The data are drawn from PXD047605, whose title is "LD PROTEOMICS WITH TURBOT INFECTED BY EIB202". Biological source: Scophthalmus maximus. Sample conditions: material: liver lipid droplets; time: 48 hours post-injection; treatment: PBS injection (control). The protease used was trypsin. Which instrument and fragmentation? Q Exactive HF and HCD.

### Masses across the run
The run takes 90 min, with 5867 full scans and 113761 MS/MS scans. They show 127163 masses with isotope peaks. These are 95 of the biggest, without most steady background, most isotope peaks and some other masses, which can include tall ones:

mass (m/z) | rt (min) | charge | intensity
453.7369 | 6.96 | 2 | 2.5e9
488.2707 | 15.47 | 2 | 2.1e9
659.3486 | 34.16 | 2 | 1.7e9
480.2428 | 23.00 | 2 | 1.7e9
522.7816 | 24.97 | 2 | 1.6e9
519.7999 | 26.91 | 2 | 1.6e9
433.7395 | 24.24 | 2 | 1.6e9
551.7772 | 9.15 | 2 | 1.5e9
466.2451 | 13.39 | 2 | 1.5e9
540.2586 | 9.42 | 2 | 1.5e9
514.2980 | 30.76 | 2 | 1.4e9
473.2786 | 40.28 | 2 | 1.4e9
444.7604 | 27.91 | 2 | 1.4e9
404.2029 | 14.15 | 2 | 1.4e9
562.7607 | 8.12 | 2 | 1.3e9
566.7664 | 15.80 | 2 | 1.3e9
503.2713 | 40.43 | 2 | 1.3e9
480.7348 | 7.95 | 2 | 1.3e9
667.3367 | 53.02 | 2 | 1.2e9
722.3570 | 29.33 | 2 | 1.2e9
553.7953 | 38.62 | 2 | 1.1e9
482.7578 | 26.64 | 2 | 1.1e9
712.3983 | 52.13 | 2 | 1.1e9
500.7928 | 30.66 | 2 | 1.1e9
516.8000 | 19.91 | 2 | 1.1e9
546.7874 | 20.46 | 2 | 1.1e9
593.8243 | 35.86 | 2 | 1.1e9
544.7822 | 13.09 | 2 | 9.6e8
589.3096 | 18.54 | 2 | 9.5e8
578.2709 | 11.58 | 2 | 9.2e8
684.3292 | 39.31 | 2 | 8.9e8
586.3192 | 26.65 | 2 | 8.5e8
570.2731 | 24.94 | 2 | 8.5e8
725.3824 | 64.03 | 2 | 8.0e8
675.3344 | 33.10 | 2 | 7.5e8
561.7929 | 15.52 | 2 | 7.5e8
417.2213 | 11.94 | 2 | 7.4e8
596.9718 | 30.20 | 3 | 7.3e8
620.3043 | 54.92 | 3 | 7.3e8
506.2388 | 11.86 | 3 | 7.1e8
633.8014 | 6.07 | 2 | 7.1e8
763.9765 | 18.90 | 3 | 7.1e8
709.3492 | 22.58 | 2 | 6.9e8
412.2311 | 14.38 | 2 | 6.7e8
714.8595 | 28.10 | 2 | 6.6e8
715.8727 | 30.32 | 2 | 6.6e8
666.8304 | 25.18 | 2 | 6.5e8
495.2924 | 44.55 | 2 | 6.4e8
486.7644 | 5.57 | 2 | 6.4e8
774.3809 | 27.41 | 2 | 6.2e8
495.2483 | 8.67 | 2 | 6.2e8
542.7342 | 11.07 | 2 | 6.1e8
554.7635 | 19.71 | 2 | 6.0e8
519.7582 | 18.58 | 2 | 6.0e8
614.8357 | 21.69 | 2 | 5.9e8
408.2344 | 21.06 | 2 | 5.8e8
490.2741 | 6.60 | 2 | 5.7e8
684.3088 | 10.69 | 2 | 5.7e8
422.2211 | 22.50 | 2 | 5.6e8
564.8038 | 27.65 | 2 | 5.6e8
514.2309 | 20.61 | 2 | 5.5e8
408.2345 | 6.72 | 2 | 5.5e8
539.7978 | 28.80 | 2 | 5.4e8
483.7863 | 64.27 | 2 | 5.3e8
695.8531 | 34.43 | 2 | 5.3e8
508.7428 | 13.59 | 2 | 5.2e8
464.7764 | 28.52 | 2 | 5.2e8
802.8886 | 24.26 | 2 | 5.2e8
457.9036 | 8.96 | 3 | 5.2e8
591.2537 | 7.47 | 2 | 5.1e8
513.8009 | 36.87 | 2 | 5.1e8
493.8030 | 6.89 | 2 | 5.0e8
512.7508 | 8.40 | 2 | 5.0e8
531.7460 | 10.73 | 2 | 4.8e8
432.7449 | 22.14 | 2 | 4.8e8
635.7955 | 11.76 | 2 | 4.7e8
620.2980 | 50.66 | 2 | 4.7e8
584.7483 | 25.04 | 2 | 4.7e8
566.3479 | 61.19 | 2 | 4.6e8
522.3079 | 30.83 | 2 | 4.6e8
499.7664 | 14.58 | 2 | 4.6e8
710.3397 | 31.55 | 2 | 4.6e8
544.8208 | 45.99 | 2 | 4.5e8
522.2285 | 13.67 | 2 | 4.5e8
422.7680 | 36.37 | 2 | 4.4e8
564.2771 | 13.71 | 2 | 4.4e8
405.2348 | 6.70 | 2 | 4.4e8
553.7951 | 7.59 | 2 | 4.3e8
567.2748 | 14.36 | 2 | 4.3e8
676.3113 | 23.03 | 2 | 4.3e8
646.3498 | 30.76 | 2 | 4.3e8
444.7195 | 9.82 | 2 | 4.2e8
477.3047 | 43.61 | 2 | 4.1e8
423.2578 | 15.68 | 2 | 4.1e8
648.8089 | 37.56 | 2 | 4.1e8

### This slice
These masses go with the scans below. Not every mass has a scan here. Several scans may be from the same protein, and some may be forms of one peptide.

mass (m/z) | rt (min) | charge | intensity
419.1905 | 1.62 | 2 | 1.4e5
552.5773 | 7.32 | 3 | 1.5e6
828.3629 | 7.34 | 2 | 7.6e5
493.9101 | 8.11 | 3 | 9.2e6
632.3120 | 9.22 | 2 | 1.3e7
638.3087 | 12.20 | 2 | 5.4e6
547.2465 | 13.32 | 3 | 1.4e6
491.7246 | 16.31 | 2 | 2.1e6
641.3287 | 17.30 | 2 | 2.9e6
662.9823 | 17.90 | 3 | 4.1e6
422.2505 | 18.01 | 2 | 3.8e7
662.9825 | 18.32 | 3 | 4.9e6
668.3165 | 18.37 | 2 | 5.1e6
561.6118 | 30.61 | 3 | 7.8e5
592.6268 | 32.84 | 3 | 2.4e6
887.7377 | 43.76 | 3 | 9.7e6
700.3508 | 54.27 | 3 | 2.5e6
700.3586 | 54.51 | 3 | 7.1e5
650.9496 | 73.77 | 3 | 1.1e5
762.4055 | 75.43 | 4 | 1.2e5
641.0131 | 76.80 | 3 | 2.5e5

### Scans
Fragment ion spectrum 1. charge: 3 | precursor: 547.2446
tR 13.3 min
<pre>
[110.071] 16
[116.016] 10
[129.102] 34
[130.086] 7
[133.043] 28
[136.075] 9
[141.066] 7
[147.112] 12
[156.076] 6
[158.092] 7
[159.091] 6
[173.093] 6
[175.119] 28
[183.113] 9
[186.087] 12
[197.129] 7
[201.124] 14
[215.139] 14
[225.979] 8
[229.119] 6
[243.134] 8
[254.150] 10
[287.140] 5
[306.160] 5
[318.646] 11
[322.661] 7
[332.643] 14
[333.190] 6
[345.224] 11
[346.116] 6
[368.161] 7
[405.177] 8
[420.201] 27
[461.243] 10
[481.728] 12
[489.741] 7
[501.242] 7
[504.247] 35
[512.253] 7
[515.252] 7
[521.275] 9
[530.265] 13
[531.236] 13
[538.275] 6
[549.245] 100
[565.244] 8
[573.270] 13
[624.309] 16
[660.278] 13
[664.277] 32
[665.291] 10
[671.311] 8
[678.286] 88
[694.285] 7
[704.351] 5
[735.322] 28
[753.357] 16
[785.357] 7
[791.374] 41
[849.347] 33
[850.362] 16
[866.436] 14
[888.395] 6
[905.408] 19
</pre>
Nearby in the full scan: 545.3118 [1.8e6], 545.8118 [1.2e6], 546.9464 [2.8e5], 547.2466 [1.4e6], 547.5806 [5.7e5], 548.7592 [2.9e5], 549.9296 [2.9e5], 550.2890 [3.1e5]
Assigned peaks:
175.119: y1
306.160: y2
420.201: y3
549.245: y4
678.286: y5
791.374: y6
905.408: y7
405.177: b3
504.247: b4
664.277: b5
332.643: b5²⁺
735.322: b6
368.161: b6²⁺
849.347: b7
481.728: b8²⁺
158.092: y1-NH3
531.236: y4-H2O
660.278: y5-H2O
888.395: y7-NH3
785.357: b7-CH4SO
186.087: int. AN
215.139: int. LE-CO
243.134: int. LE
346.116: int. C(+57.02)AN
133.043: imm(C(cam))
ID: KM(+15.99)EVC(+57.02)ANLEENMR (confidence 0.99)
Probable co-eluting peptide: EVIEYTANR [z=2] - b2 229.119, y4 461.243, y5 624.309, y6 753.357, y7 866.436

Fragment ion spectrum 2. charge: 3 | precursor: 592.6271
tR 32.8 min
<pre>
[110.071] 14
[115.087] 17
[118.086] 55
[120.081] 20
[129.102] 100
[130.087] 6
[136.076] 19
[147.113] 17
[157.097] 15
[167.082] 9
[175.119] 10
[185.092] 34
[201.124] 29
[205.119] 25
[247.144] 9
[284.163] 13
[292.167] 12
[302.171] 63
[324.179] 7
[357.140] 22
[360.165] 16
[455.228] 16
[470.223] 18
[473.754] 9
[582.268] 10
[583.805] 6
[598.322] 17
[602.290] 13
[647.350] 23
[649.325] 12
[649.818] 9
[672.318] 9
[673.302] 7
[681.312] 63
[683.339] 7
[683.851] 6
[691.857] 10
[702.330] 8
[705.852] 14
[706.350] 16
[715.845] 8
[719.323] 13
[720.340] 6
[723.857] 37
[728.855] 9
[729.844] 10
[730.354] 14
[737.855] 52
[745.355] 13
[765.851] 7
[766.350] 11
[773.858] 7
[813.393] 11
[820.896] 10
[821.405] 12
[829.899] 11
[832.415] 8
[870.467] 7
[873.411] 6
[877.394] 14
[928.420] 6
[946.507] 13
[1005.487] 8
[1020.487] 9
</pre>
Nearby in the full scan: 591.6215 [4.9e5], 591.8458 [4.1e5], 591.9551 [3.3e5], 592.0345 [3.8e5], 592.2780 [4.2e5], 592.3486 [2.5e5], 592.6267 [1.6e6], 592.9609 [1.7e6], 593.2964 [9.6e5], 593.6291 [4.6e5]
Assigned peaks:
118.086: y1
205.119: y2
302.171: y3
292.167: b2
455.228: b3
602.290: b4
730.354: b5
877.394: b6
1005.487: b7
681.312: b11²⁺
737.855: b12²⁺
829.899: b14²⁺
284.163: y3-H2O
813.393: b6-CH4SO
728.855: b12-H2O²⁺
820.896: b14-H2O²⁺
357.140: int. PGSD
470.223: int. PGSDL
120.081: imm(F)
136.076: imm(Y)
821.405: b14-H2O²⁺ 13C
ID: KYYFQM(+15.99)KPGSDLPSV (confidence 0.99)
Probable co-eluting peptide: RDYFHLPAQAM(+15.99)VSVK [z=3] - y1 147.113, b4 582.268, b5 719.323, b6 832.415, y9 946.507

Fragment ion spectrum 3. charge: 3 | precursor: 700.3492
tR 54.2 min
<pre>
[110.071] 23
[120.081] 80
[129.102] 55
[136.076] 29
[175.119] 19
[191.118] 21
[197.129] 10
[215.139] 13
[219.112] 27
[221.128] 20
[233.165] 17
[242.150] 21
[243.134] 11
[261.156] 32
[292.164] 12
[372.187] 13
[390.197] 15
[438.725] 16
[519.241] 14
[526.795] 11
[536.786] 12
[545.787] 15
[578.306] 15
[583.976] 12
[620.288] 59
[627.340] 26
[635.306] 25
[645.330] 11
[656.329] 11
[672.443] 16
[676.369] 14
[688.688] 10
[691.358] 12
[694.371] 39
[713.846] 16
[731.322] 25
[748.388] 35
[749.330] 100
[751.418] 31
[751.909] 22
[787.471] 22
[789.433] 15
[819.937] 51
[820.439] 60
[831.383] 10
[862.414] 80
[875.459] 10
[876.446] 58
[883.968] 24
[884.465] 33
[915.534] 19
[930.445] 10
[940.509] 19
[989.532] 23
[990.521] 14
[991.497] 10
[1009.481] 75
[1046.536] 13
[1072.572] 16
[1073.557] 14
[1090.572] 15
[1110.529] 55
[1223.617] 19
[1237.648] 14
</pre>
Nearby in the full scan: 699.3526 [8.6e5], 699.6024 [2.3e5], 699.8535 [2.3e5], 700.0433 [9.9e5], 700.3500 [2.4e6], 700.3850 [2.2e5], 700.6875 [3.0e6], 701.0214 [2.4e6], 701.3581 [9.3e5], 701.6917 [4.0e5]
Assigned peaks:
261.156: y2
390.197: y3
519.241: y4
620.288: y5
749.330: y6
862.414: y7
1009.481: y8
1110.529: y9
1223.617: y10
292.164: b2
635.306: b5
748.388: b6
876.446: b7
438.725: b7²⁺
989.532: b8
1090.572: b9
545.787: b9²⁺
1237.648: b10
129.102: y1-H2O
372.187: y3-H2O
731.322: y6-H2O
1072.572: b9-H2O
1073.557: b9-NH3
536.786: b9-H2O²⁺
197.129: int. LT-H2O
215.139: int. LT
242.150: int. LQ
243.134: int. EL
120.081: imm(F)
136.076: imm(Y)
ID: YKDVELQLTFLETEENK (confidence 0.90)

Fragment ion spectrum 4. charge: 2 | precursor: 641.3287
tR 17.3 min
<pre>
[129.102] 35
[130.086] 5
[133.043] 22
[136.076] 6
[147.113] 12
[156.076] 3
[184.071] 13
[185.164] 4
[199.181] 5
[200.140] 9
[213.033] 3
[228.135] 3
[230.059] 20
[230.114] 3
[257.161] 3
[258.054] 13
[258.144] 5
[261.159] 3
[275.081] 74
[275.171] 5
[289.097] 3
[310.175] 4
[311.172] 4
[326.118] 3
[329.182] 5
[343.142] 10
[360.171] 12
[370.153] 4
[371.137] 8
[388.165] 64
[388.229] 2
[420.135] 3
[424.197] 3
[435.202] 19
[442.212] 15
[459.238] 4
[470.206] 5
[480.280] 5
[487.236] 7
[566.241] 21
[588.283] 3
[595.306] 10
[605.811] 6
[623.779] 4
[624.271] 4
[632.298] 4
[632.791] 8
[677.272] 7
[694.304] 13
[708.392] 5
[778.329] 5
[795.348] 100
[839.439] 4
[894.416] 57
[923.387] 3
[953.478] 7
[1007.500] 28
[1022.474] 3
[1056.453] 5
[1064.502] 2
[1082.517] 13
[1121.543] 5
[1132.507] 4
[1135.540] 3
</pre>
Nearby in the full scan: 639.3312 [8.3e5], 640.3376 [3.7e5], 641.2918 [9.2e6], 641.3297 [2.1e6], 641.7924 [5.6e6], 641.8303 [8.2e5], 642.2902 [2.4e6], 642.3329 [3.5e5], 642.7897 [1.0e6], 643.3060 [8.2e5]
Assigned peaks:
147.113: y1
310.175: y2
480.280: y4
595.306: y5
708.392: y6
839.439: y7
953.478: y8
1082.517: y9
605.811: y10²⁺
200.140: b2
329.182: b3
1135.540: b10
129.102: y1-H2O
130.086: y1-NH3
1064.502: y9-H2O
311.172: b3-H2O
136.076: imm(Y)
ID: AKENMLN(+0.98)GLYK (confidence 0.90)

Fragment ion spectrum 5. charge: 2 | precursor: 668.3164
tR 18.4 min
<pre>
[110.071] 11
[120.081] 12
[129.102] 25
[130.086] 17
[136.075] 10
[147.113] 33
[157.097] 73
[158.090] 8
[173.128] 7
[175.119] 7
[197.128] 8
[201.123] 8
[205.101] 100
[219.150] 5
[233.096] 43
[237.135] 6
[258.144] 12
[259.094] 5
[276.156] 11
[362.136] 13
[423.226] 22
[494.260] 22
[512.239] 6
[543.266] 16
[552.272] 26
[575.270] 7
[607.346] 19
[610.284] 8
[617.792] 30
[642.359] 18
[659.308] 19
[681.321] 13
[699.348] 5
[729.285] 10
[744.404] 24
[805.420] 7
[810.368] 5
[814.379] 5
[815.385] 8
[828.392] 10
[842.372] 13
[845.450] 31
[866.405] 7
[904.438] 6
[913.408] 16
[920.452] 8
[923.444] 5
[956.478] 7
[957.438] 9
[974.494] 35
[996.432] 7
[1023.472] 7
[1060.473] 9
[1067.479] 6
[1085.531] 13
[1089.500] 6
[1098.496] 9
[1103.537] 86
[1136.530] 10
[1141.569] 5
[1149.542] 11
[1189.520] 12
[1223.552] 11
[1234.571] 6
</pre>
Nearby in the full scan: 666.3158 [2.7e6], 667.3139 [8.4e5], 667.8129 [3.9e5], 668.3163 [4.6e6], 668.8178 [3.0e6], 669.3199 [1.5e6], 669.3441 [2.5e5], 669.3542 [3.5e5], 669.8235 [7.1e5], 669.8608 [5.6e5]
Assigned peaks:
147.113: y1
276.156: y2
423.226: y3
494.260: y4
607.346: y5
744.404: y6
845.450: y7
974.494: y8
1103.537: y9
552.272: y9²⁺
1234.571: y10
617.792: y10²⁺
233.096: b2
362.136: b3
729.285: b6
842.372: b7
913.408: b8
1060.473: b9
1189.520: b10
129.102: y1-H2O
130.086: y1-NH3
258.144: y2-H2O
956.478: y8-H2O
1085.531: y9-H2O
543.266: y9-H2O²⁺
205.101: a2
814.379: a7
659.308: precursor-H2O²⁺
259.094: int. EE
110.071: imm(H)
120.081: imm(F)
ID: TMEETHLAFEK (confidence 0.99)

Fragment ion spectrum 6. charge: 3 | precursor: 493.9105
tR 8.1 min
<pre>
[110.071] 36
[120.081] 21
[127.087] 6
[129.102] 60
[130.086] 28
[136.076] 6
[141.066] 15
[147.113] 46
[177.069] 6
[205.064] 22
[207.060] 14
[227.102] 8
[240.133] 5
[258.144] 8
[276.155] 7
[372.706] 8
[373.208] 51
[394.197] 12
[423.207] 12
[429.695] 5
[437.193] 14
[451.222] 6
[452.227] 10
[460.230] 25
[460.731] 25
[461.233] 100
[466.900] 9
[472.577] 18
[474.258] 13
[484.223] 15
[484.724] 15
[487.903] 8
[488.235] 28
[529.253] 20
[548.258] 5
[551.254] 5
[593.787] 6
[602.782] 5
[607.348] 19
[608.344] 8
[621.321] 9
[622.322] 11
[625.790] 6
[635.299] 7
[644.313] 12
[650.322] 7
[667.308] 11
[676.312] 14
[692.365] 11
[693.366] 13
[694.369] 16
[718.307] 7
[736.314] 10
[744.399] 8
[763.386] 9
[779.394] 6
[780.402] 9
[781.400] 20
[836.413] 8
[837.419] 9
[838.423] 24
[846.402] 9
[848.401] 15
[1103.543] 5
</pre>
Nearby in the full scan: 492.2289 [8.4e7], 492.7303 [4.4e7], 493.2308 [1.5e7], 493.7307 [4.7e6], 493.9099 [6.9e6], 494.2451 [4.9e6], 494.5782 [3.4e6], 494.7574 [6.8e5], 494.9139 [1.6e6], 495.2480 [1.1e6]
Against scan 5, this peptide measures about 144.09 Da heavier. Shared peaks include scan 5's y1, y2, y5, y6 and y9.
Assigned peaks:
147.113: y1
276.155: y2
607.348: y5
744.399: y6
372.706: y6²⁺
1103.543: y9
625.790: y10²⁺
676.312: y11²⁺
736.314: b6
437.193: b7²⁺
529.253: b9²⁺
602.782: b10²⁺
667.308: b11²⁺
129.102: y1-H2O
130.086: y1-NH3
258.144: y2-H2O
644.313: y11-CH4SO²⁺
718.307: b6-H2O
484.724: b8-H2O²⁺
593.787: b10-H2O²⁺
472.577: precursor-CH4SO³⁺
487.903: precursor-H2O³⁺
488.235: precursor-NH3³⁺
110.071: imm(H)
120.081: imm(F)
ID: KTM(+15.99)EETHLAFEK (confidence 0.99)

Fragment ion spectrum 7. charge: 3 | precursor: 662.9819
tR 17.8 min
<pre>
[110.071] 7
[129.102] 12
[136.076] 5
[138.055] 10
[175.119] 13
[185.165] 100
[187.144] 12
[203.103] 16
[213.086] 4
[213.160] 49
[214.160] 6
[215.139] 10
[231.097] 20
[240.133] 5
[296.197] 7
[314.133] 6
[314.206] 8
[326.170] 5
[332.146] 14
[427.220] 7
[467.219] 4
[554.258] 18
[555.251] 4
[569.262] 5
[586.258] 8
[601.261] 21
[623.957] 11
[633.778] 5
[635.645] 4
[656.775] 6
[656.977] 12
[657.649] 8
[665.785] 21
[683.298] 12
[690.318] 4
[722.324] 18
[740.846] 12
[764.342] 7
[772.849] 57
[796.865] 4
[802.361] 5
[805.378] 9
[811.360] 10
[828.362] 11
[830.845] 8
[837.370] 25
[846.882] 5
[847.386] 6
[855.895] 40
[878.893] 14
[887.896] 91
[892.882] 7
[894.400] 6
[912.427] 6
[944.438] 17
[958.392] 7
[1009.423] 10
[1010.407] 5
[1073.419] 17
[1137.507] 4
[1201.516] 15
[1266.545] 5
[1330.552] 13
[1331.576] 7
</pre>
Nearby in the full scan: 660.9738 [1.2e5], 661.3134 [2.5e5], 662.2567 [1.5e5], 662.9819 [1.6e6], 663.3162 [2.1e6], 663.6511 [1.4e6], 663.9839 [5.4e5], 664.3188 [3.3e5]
Assigned peaks:
175.119: y1
554.258: y4
683.298: y5
811.360: y6
958.392: y7
1073.419: y8
1201.516: y9
601.261: y9²⁺
1330.552: y10
665.785: y10²⁺
722.324: y11²⁺
772.849: y12²⁺
837.370: y13²⁺
887.896: y14²⁺
944.438: y15²⁺
213.160: b2
314.206: b3
894.400: y7-CH4SO
1009.423: y8-CH4SO
569.262: y9-CH4SO²⁺
656.775: y10-H2O²⁺
740.846: y12-CH4SO²⁺
764.342: y12-NH3²⁺
828.362: y13-H2O²⁺
855.895: y14-CH4SO²⁺
878.893: y14-H2O²⁺
296.197: b3-H2O
185.165: a2
656.977: precursor-H2O³⁺
187.144: int. LT-CO
203.103: int. TE-CO
213.086: int. TE-H2O
215.139: int. LT
231.097: int. TE
314.133: int. TET-H2O
332.146: int. TET
136.076: imm(Y)
ID: VLTETIEKDM(+15.99)QESYER (confidence 0.99)

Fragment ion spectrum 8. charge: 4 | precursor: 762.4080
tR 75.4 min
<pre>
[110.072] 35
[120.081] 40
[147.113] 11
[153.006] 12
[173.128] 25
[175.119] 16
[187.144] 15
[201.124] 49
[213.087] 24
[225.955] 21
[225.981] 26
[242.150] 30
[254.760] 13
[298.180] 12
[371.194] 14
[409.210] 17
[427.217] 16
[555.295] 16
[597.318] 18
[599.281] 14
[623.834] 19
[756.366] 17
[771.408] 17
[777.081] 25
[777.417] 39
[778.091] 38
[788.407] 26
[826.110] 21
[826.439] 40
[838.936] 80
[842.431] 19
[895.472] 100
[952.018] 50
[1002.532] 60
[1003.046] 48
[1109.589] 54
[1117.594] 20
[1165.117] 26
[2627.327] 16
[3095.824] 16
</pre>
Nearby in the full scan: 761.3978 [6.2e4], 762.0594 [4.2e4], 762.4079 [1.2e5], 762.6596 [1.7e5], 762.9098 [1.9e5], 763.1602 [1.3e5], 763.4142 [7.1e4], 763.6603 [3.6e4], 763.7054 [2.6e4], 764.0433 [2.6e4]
Assigned peaks:
175.119: y1
842.431: y7
1109.589: y10
555.295: y10²⁺
623.834: y11²⁺
788.407: y14²⁺
838.936: y15²⁺
895.472: y16²⁺
597.318: y16³⁺
952.018: y17²⁺
1002.532: y18²⁺
1165.117: y21²⁺
777.081: y21³⁺
826.110: y22³⁺
201.124: b2
173.128: a2
213.087: int. PD
242.150: int. IQ
371.194: int. IQE
427.217: int. PDIT
110.072: imm(H)
120.081: imm(F)
777.417: y21³⁺ 13C
826.439: y22³⁺ 13C
ID: SIIQEFPDITILTTEVHPVAPTHFGQR (confidence 0.90)

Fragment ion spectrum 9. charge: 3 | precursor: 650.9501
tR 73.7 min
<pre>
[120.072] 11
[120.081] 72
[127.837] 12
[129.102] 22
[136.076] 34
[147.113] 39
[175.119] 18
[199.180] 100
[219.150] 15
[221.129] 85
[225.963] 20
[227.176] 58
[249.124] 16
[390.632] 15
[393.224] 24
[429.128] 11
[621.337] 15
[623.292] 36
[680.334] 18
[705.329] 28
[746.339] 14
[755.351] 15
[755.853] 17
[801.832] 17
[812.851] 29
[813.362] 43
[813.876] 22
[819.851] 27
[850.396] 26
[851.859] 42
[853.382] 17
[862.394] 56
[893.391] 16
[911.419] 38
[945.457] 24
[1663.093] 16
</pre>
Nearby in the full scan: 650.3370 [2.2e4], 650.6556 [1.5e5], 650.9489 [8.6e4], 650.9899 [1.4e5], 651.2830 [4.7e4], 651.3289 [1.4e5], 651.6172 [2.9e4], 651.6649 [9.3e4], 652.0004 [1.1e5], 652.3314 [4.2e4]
Assigned peaks: -
ID: unidentified

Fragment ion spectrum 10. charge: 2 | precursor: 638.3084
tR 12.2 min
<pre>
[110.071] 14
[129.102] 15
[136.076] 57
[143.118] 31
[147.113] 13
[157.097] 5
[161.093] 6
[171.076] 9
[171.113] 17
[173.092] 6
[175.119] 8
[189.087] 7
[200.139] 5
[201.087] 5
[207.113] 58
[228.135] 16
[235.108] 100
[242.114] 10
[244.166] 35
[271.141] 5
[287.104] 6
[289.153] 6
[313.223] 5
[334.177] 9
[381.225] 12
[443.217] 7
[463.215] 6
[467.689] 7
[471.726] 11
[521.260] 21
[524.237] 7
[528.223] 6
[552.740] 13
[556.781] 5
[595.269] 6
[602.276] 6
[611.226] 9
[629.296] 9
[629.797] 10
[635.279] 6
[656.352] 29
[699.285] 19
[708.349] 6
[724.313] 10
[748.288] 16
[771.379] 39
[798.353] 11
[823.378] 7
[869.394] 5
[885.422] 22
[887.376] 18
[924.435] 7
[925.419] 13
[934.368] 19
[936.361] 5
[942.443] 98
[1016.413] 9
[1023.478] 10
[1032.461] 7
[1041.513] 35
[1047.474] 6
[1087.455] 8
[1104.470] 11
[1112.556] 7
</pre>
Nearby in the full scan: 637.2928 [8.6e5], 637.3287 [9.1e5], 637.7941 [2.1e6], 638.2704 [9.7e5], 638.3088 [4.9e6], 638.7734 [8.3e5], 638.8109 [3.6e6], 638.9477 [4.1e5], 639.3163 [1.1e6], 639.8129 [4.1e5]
Assigned peaks:
147.113: y1
244.166: y2
381.225: y3
656.352: y6
771.379: y7
885.422: y8
443.217: y8²⁺
942.443: y9
471.726: y9²⁺
1041.513: y10
521.260: y10²⁺
1112.556: y11
556.781: y11²⁺
235.108: b2
334.177: b3
1032.461: b10
129.102: y1-H2O
925.419: y9-NH3
463.215: y9-NH3²⁺
207.113: a2
629.797: precursor-NH3²⁺
143.118: int. AV-CO
157.097: int. VG
171.113: int. AV
228.135: int. AVG
271.141: int. VGN
110.071: imm(H)
136.076: imm(Y)
ID: YAVGNN(+0.98)GAFHPK (confidence 0.99)

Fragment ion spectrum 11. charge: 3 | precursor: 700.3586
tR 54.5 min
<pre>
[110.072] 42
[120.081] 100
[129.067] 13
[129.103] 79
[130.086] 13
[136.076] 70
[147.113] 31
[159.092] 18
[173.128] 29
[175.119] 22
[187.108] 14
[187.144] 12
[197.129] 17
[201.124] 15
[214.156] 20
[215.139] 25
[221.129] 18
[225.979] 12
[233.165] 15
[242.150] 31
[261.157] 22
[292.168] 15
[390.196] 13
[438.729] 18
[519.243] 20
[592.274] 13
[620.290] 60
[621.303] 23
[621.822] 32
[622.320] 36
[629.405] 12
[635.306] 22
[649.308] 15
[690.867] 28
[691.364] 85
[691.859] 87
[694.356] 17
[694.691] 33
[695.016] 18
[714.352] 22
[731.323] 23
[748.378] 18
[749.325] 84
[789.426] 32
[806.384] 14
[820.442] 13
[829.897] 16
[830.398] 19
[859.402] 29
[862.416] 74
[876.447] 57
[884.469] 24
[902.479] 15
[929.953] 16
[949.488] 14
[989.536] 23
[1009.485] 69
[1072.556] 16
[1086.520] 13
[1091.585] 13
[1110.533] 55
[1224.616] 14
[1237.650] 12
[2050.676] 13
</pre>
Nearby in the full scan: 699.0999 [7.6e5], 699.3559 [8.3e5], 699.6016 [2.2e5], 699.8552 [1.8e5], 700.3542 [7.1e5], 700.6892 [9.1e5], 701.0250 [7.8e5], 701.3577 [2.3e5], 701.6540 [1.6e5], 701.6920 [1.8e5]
The same precursor as scan 3 and at about the same time. Shared peaks include scan 3's y2, y3, y4, y5, y6, y7, y8 and y9.
Assigned peaks:
147.113: y1
261.157: y2
390.196: y3
519.243: y4
620.290: y5
749.325: y6
862.416: y7
1009.485: y8
1110.533: y9
292.168: b2
635.306: b5
876.447: b7
438.729: b7²⁺
989.536: b8
1237.650: b10
129.103: y1-H2O
130.086: y1-NH3
731.323: y6-H2O
1072.556: b9-H2O
694.356: precursor-H2O³⁺
694.691: precursor-NH3³⁺
187.144: int. LT-CO
197.129: int. LT-H2O
214.156: int. LQ-CO
215.139: int. LT
242.150: int. LQ
120.081: imm(F)
136.076: imm(Y)
ID: YKDVELQLTFLETEENK (confidence 0.99)

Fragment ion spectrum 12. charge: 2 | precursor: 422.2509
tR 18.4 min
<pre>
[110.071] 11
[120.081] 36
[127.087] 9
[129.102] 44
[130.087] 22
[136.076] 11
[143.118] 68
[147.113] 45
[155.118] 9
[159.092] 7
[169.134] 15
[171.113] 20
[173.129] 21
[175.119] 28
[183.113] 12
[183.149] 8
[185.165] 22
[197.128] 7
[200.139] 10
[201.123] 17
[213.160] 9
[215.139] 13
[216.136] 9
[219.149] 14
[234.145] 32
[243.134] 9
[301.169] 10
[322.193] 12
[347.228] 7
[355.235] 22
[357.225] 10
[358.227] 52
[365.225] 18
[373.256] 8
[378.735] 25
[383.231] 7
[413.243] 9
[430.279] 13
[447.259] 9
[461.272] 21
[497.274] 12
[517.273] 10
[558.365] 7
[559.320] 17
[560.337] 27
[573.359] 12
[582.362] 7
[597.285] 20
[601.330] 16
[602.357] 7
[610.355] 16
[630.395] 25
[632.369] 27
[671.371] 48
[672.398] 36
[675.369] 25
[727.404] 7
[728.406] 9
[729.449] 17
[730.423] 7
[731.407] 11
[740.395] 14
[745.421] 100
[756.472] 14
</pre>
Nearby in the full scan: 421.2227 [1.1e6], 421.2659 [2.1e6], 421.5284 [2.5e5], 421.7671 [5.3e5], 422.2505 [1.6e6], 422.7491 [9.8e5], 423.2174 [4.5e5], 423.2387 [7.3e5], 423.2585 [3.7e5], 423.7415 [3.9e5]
Assigned peaks:
147.113: y1
347.228: y3
461.272: y4
730.423: y7
383.231: b4
497.274: b5
129.102: y1-H2O
130.087: y1-NH3
365.225: b4-H2O
183.149: a2
355.235: a4
413.243: precursor-H2O²⁺
ID: IPTANVTK (confidence 0.40) or LQPASLSK (confidence 0.25) or another sequence or form (confidence 0.35)
More than one peptide fits the precursor and some of the fragments.

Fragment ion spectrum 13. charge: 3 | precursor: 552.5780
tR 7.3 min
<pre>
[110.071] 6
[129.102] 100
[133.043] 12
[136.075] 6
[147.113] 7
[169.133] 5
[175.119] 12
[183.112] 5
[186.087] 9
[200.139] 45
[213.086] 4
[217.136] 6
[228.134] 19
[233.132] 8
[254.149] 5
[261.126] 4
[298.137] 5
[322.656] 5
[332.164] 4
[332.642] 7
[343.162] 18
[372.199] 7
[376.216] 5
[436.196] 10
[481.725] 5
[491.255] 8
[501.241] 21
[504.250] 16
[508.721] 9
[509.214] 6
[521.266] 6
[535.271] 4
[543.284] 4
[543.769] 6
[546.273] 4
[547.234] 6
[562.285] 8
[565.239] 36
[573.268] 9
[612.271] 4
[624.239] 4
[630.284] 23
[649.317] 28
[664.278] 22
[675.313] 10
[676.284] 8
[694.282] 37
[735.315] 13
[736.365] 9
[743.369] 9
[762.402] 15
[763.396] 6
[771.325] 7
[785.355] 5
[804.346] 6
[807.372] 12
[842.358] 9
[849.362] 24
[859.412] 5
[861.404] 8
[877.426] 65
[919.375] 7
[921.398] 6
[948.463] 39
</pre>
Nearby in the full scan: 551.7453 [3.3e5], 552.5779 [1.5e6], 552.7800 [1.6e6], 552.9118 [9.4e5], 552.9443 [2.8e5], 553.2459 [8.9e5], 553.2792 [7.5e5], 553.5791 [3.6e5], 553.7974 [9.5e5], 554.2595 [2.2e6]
Relative to scan 1, the neutral mass is about 16.00 Da heavier. The peaks in common include scan 1's b4, b5, b5²⁺, b6, b7, b8²⁺ and y1. Moved by the same mass: scan 1's y3 to 436.196, y4 to 565.239, y5 to 694.282, y6 to 807.372, y7 to 921.398.
Assigned peaks:
175.119: y1
436.196: y3
565.239: y4
694.282: y5
807.372: y6
921.398: y7
504.250: b4
664.278: b5
332.642: b5²⁺
735.315: b6
849.362: b7
481.725: b8²⁺
372.199: y3-CH4SO
501.241: y4-CH4SO
547.234: y4-H2O
630.284: y5-CH4SO
743.369: y6-CH4SO
785.355: b7-CH4SO
133.043: imm(C(cam))
ID: KM(+15.99)EVC(+57.02)ANLEENM(+15.99)R (confidence 0.99)

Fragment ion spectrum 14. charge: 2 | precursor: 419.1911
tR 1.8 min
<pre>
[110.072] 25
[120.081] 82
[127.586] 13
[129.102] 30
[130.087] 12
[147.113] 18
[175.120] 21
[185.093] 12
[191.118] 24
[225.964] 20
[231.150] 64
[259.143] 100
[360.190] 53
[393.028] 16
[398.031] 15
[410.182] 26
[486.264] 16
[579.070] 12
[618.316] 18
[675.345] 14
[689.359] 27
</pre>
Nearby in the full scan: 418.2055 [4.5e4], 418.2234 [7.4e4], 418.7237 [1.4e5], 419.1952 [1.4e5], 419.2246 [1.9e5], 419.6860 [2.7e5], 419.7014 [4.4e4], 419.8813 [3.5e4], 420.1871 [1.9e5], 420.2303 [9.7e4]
Assigned peaks:
147.113: y1
129.102: y1-H2O
130.087: y1-NH3
410.182: precursor-H2O²⁺
ID: KEM(+15.99)GDNK (confidence 0.30) or another sequence or form (confidence 0.70)

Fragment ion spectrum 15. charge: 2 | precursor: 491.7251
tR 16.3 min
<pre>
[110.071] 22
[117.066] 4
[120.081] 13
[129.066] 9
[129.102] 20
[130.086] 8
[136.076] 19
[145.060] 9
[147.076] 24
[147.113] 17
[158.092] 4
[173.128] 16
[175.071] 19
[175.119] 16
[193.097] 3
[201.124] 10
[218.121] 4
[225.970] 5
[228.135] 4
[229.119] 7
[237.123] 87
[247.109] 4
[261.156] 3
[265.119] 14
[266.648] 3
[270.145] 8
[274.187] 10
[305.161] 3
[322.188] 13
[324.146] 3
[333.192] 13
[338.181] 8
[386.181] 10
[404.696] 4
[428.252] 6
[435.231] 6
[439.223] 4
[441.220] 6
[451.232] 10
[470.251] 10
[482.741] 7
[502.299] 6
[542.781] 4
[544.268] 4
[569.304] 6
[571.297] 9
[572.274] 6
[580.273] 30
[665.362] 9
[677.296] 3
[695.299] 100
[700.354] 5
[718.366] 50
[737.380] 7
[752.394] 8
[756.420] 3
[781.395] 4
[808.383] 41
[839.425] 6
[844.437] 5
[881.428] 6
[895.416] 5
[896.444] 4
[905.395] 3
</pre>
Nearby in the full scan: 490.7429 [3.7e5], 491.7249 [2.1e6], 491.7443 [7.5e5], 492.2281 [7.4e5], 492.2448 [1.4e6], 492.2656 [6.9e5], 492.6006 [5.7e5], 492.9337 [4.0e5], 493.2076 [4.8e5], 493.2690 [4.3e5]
Assigned peaks:
175.119: y1
322.188: y2
451.232: y3
580.273: y4
695.299: y5
808.383: y6
404.696: y6²⁺
895.416: y7
175.071: b2
158.092: y1-NH3
305.161: y2-NH3
677.296: y5-H2O
270.145: b3-H2O
147.076: a2
120.081: imm(F)
ID: SSIDEEFR (confidence 0.99)

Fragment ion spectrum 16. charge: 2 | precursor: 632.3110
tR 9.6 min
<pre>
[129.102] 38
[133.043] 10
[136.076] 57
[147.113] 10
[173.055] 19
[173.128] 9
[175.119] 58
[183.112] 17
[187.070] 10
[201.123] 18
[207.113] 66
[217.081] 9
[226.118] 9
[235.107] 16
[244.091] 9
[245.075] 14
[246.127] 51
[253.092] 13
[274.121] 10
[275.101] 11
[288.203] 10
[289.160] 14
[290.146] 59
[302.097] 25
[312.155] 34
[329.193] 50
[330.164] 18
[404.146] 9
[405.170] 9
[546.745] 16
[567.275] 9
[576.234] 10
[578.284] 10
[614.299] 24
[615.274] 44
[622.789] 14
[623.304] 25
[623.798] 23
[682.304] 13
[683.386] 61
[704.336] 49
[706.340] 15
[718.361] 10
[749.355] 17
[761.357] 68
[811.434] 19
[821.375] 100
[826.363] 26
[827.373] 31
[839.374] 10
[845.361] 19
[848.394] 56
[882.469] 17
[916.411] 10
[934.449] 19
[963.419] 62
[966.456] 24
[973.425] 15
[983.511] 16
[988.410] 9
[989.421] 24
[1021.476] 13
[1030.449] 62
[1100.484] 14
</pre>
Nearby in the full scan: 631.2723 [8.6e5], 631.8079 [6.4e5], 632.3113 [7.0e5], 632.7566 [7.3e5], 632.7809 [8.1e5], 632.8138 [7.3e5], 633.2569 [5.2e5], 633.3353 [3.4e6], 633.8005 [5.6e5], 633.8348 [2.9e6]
Assigned peaks: -
ID: no reliable match
Several fragments fit a peptide of similar m/z: DGEDSGPYDGPR [z=2] - b2 173.055, y1 175.119, b3 302.097, y3 329.193, y6 704.336, y7 761.357, y8 848.394, y9 963.419

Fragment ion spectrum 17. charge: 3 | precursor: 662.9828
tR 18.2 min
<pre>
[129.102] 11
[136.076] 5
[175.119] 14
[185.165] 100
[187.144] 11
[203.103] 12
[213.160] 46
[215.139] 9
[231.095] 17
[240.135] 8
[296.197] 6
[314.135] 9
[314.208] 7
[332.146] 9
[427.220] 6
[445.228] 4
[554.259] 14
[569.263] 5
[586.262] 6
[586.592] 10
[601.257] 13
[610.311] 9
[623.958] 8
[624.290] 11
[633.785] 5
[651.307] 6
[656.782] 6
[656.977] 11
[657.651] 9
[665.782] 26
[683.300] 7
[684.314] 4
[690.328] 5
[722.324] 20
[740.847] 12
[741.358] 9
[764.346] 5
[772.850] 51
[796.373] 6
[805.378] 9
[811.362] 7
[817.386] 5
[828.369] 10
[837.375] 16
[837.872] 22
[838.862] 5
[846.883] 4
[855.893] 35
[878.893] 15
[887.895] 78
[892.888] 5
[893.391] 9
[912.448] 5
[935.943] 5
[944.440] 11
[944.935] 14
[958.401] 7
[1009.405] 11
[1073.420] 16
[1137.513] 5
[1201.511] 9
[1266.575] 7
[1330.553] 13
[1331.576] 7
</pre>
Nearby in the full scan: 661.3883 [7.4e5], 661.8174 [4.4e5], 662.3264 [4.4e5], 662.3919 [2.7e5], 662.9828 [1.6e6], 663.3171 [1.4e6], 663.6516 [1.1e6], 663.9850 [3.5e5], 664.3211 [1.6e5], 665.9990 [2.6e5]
The same precursor as scan 7 and at about the same time. The peaks in common include scan 7's y9²⁺, y10, y10²⁺, y11²⁺, y12²⁺, y13²⁺, y14²⁺ and y15²⁺.
Assigned peaks:
175.119: y1
554.259: y4
683.300: y5
811.362: y6
958.401: y7
1073.420: y8
1201.511: y9
601.257: y9²⁺
1330.553: y10
665.782: y10²⁺
722.324: y11²⁺
772.850: y12²⁺
837.375: y13²⁺
887.895: y14²⁺
944.440: y15²⁺
213.160: b2
314.208: b3
1137.513: y9-CH4SO
569.263: y9-CH4SO²⁺
633.785: y10-CH4SO²⁺
656.782: y10-H2O²⁺
690.328: y11-CH4SO²⁺
740.847: y12-CH4SO²⁺
764.346: y12-NH3²⁺
828.369: y13-H2O²⁺
855.893: y14-CH4SO²⁺
878.893: y14-H2O²⁺
296.197: b3-H2O
185.165: a2
656.977: precursor-H2O³⁺
187.144: int. LT-CO
215.139: int. LT
314.135: int. TET-H2O
332.146: int. TET
445.228: int. LTET
136.076: imm(Y)
837.872: y13²⁺ 13C
944.935: y15²⁺ 13C
ID: VLTETIEKDM(+15.99)QESYER (confidence 0.99)

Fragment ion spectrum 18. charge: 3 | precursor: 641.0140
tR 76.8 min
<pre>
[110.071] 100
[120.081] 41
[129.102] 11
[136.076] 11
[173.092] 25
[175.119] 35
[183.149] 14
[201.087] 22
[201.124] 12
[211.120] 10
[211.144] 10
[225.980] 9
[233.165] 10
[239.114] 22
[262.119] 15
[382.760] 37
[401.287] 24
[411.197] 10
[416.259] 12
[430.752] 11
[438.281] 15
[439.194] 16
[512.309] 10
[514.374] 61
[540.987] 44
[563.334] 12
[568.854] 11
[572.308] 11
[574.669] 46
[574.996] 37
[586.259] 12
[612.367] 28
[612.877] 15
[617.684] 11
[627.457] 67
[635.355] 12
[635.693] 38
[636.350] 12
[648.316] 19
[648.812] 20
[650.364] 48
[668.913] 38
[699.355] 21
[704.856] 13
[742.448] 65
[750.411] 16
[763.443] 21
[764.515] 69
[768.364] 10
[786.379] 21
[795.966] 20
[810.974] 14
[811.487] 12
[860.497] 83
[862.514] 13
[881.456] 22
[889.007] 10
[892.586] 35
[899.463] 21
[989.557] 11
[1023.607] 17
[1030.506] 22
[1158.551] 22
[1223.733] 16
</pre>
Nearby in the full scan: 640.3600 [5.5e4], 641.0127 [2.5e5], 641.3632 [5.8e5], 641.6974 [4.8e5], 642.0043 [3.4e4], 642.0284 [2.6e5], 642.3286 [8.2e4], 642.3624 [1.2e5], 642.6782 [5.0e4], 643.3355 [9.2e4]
Assigned peaks:
175.119: y1
416.259: y3
563.334: y4
650.364: y5
763.443: y6
860.497: y7
430.752: y7²⁺
989.557: y8
120.081: imm(F)
ID: ITM(+15.99)PVIFNEPLSFLQR (confidence 0.60) or ITM(+15.99)PIVFNEPLSFLQR (confidence 0.30)
More than one peptide fits the precursor and some of the fragments.

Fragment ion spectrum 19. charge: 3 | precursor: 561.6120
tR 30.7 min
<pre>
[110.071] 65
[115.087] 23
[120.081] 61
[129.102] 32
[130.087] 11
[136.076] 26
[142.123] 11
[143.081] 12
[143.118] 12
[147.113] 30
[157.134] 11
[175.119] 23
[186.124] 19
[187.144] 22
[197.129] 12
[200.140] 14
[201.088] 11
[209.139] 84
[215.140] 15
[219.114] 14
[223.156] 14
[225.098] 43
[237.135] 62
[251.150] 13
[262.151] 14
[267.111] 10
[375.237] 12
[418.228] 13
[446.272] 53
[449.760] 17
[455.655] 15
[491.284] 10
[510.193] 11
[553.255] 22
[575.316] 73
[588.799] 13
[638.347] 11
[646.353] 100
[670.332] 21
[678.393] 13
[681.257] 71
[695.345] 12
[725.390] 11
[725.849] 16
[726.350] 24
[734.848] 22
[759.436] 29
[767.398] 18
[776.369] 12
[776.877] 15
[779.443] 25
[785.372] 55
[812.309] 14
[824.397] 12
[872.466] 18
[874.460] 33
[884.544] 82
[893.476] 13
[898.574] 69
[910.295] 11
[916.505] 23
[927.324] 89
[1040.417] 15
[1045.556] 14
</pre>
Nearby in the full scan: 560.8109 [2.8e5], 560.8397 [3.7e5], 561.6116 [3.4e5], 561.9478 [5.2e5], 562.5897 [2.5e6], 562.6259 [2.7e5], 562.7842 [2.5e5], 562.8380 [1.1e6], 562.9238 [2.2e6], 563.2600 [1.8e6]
Assigned peaks:
175.119: y1
678.393: y5
779.443: y6
916.505: y7
1045.556: y8
588.799: y9²⁺
670.332: y10²⁺
734.848: y11²⁺
785.372: y12²⁺
215.140: b2
725.849: y11-H2O²⁺
776.369: y12-H2O²⁺
197.129: b2-H2O
187.144: a2
110.071: imm(H)
136.076: imm(Y)
726.350: y11-H2O²⁺ 13C
776.877: y12-H2O²⁺ 13C
ID: ITEYMEHTYLINR (confidence 0.99)

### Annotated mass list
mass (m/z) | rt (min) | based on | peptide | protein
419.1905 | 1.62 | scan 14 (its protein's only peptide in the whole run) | KEM(+15.99)GDNK (only a guess) | RALGAPA1, if the peptide is right (rests on one peptide)
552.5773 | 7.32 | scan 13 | KM(+15.99)EVC(+57.02)ANLEENM(+15.99)R | Putative nuclear GTPase SLIP-GC-like (A0A2U9CWQ2)
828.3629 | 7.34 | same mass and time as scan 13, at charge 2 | KM(+15.99)EVC(+57.02)ANLEENM(+15.99)R | Putative nuclear GTPase SLIP-GC-like (A0A2U9CWQ2)
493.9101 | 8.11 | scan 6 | KTM(+15.99)EETHLAFEK | Putative nuclear GTPase SLIP-GC-like (A0A2U9CWQ2)
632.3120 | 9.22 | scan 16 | no label | -
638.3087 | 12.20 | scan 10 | YAVGNN(+0.98)GAFHPK | Putative nuclear GTPase SLIP-GC-like (A0A2U9CWQ2)
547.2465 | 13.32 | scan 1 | KM(+15.99)EVC(+57.02)ANLEENMR | Putative nuclear GTPase SLIP-GC-like (A0A2U9CWQ2)
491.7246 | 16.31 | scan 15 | SSIDEEFR | Putative nuclear GTPase SLIP-GC-like (A0A2U9CWQ2)
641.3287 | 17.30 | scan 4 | AKENMLN(+0.98)GLYK | Putative nuclear GTPase SLIP-GC-like (A0A2U9CWQ2)
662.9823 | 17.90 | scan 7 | VLTETIEKDM(+15.99)QESYER | Putative nuclear GTPase SLIP-GC-like (A0A2U9CWQ2)
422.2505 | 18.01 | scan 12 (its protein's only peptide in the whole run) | IPTANVTK (only a guess) | C2H2-type domain-containing protein (A0A6A4TEG0), if the peptide is right (rests on one peptide)
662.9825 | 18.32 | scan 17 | VLTETIEKDM(+15.99)QESYER | Putative nuclear GTPase SLIP-GC-like (A0A2U9CWQ2)
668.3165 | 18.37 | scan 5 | TMEETHLAFEK | Putative nuclear GTPase SLIP-GC-like (A0A2U9CWQ2)
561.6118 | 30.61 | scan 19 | ITEYMEHTYLINR | Oxysterol-binding protein (A0A2U9BYX3)
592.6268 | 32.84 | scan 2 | KYYFQM(+15.99)KPGSDLPSV | Putative nuclear GTPase SLIP-GC-like (A0A2U9CWQ2)
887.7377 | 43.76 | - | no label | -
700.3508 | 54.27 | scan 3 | YKDVELQLTFLETEENK | Putative nuclear GTPase SLIP-GC-like (A0A2U9CWQ2)
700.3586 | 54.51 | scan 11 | YKDVELQLTFLETEENK | Putative nuclear GTPase SLIP-GC-like (A0A2U9CWQ2)
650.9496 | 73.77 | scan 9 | no label | -
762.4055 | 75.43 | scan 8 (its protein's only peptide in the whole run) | SIIQEFPDITILTTEVHPVAPTHFGQR | UPRT (rests on one peptide)
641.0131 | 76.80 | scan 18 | ITM(+15.99)PVIFNEPLSFLQR (uncertain) | -

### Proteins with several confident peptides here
- Scans 1, 2, 3, 4, 5, 6, 7, 10, 11, 13, 15 and 17: 9 peptides of Putative nuclear GTPase SLIP-GC-like (LOC118288793, A0A2U9CWQ2). These scans cover residues 540-552, 560-571, 608-619, 636-643, 673-689, 708-723, 755-765 and 805-819 of its 819 residues.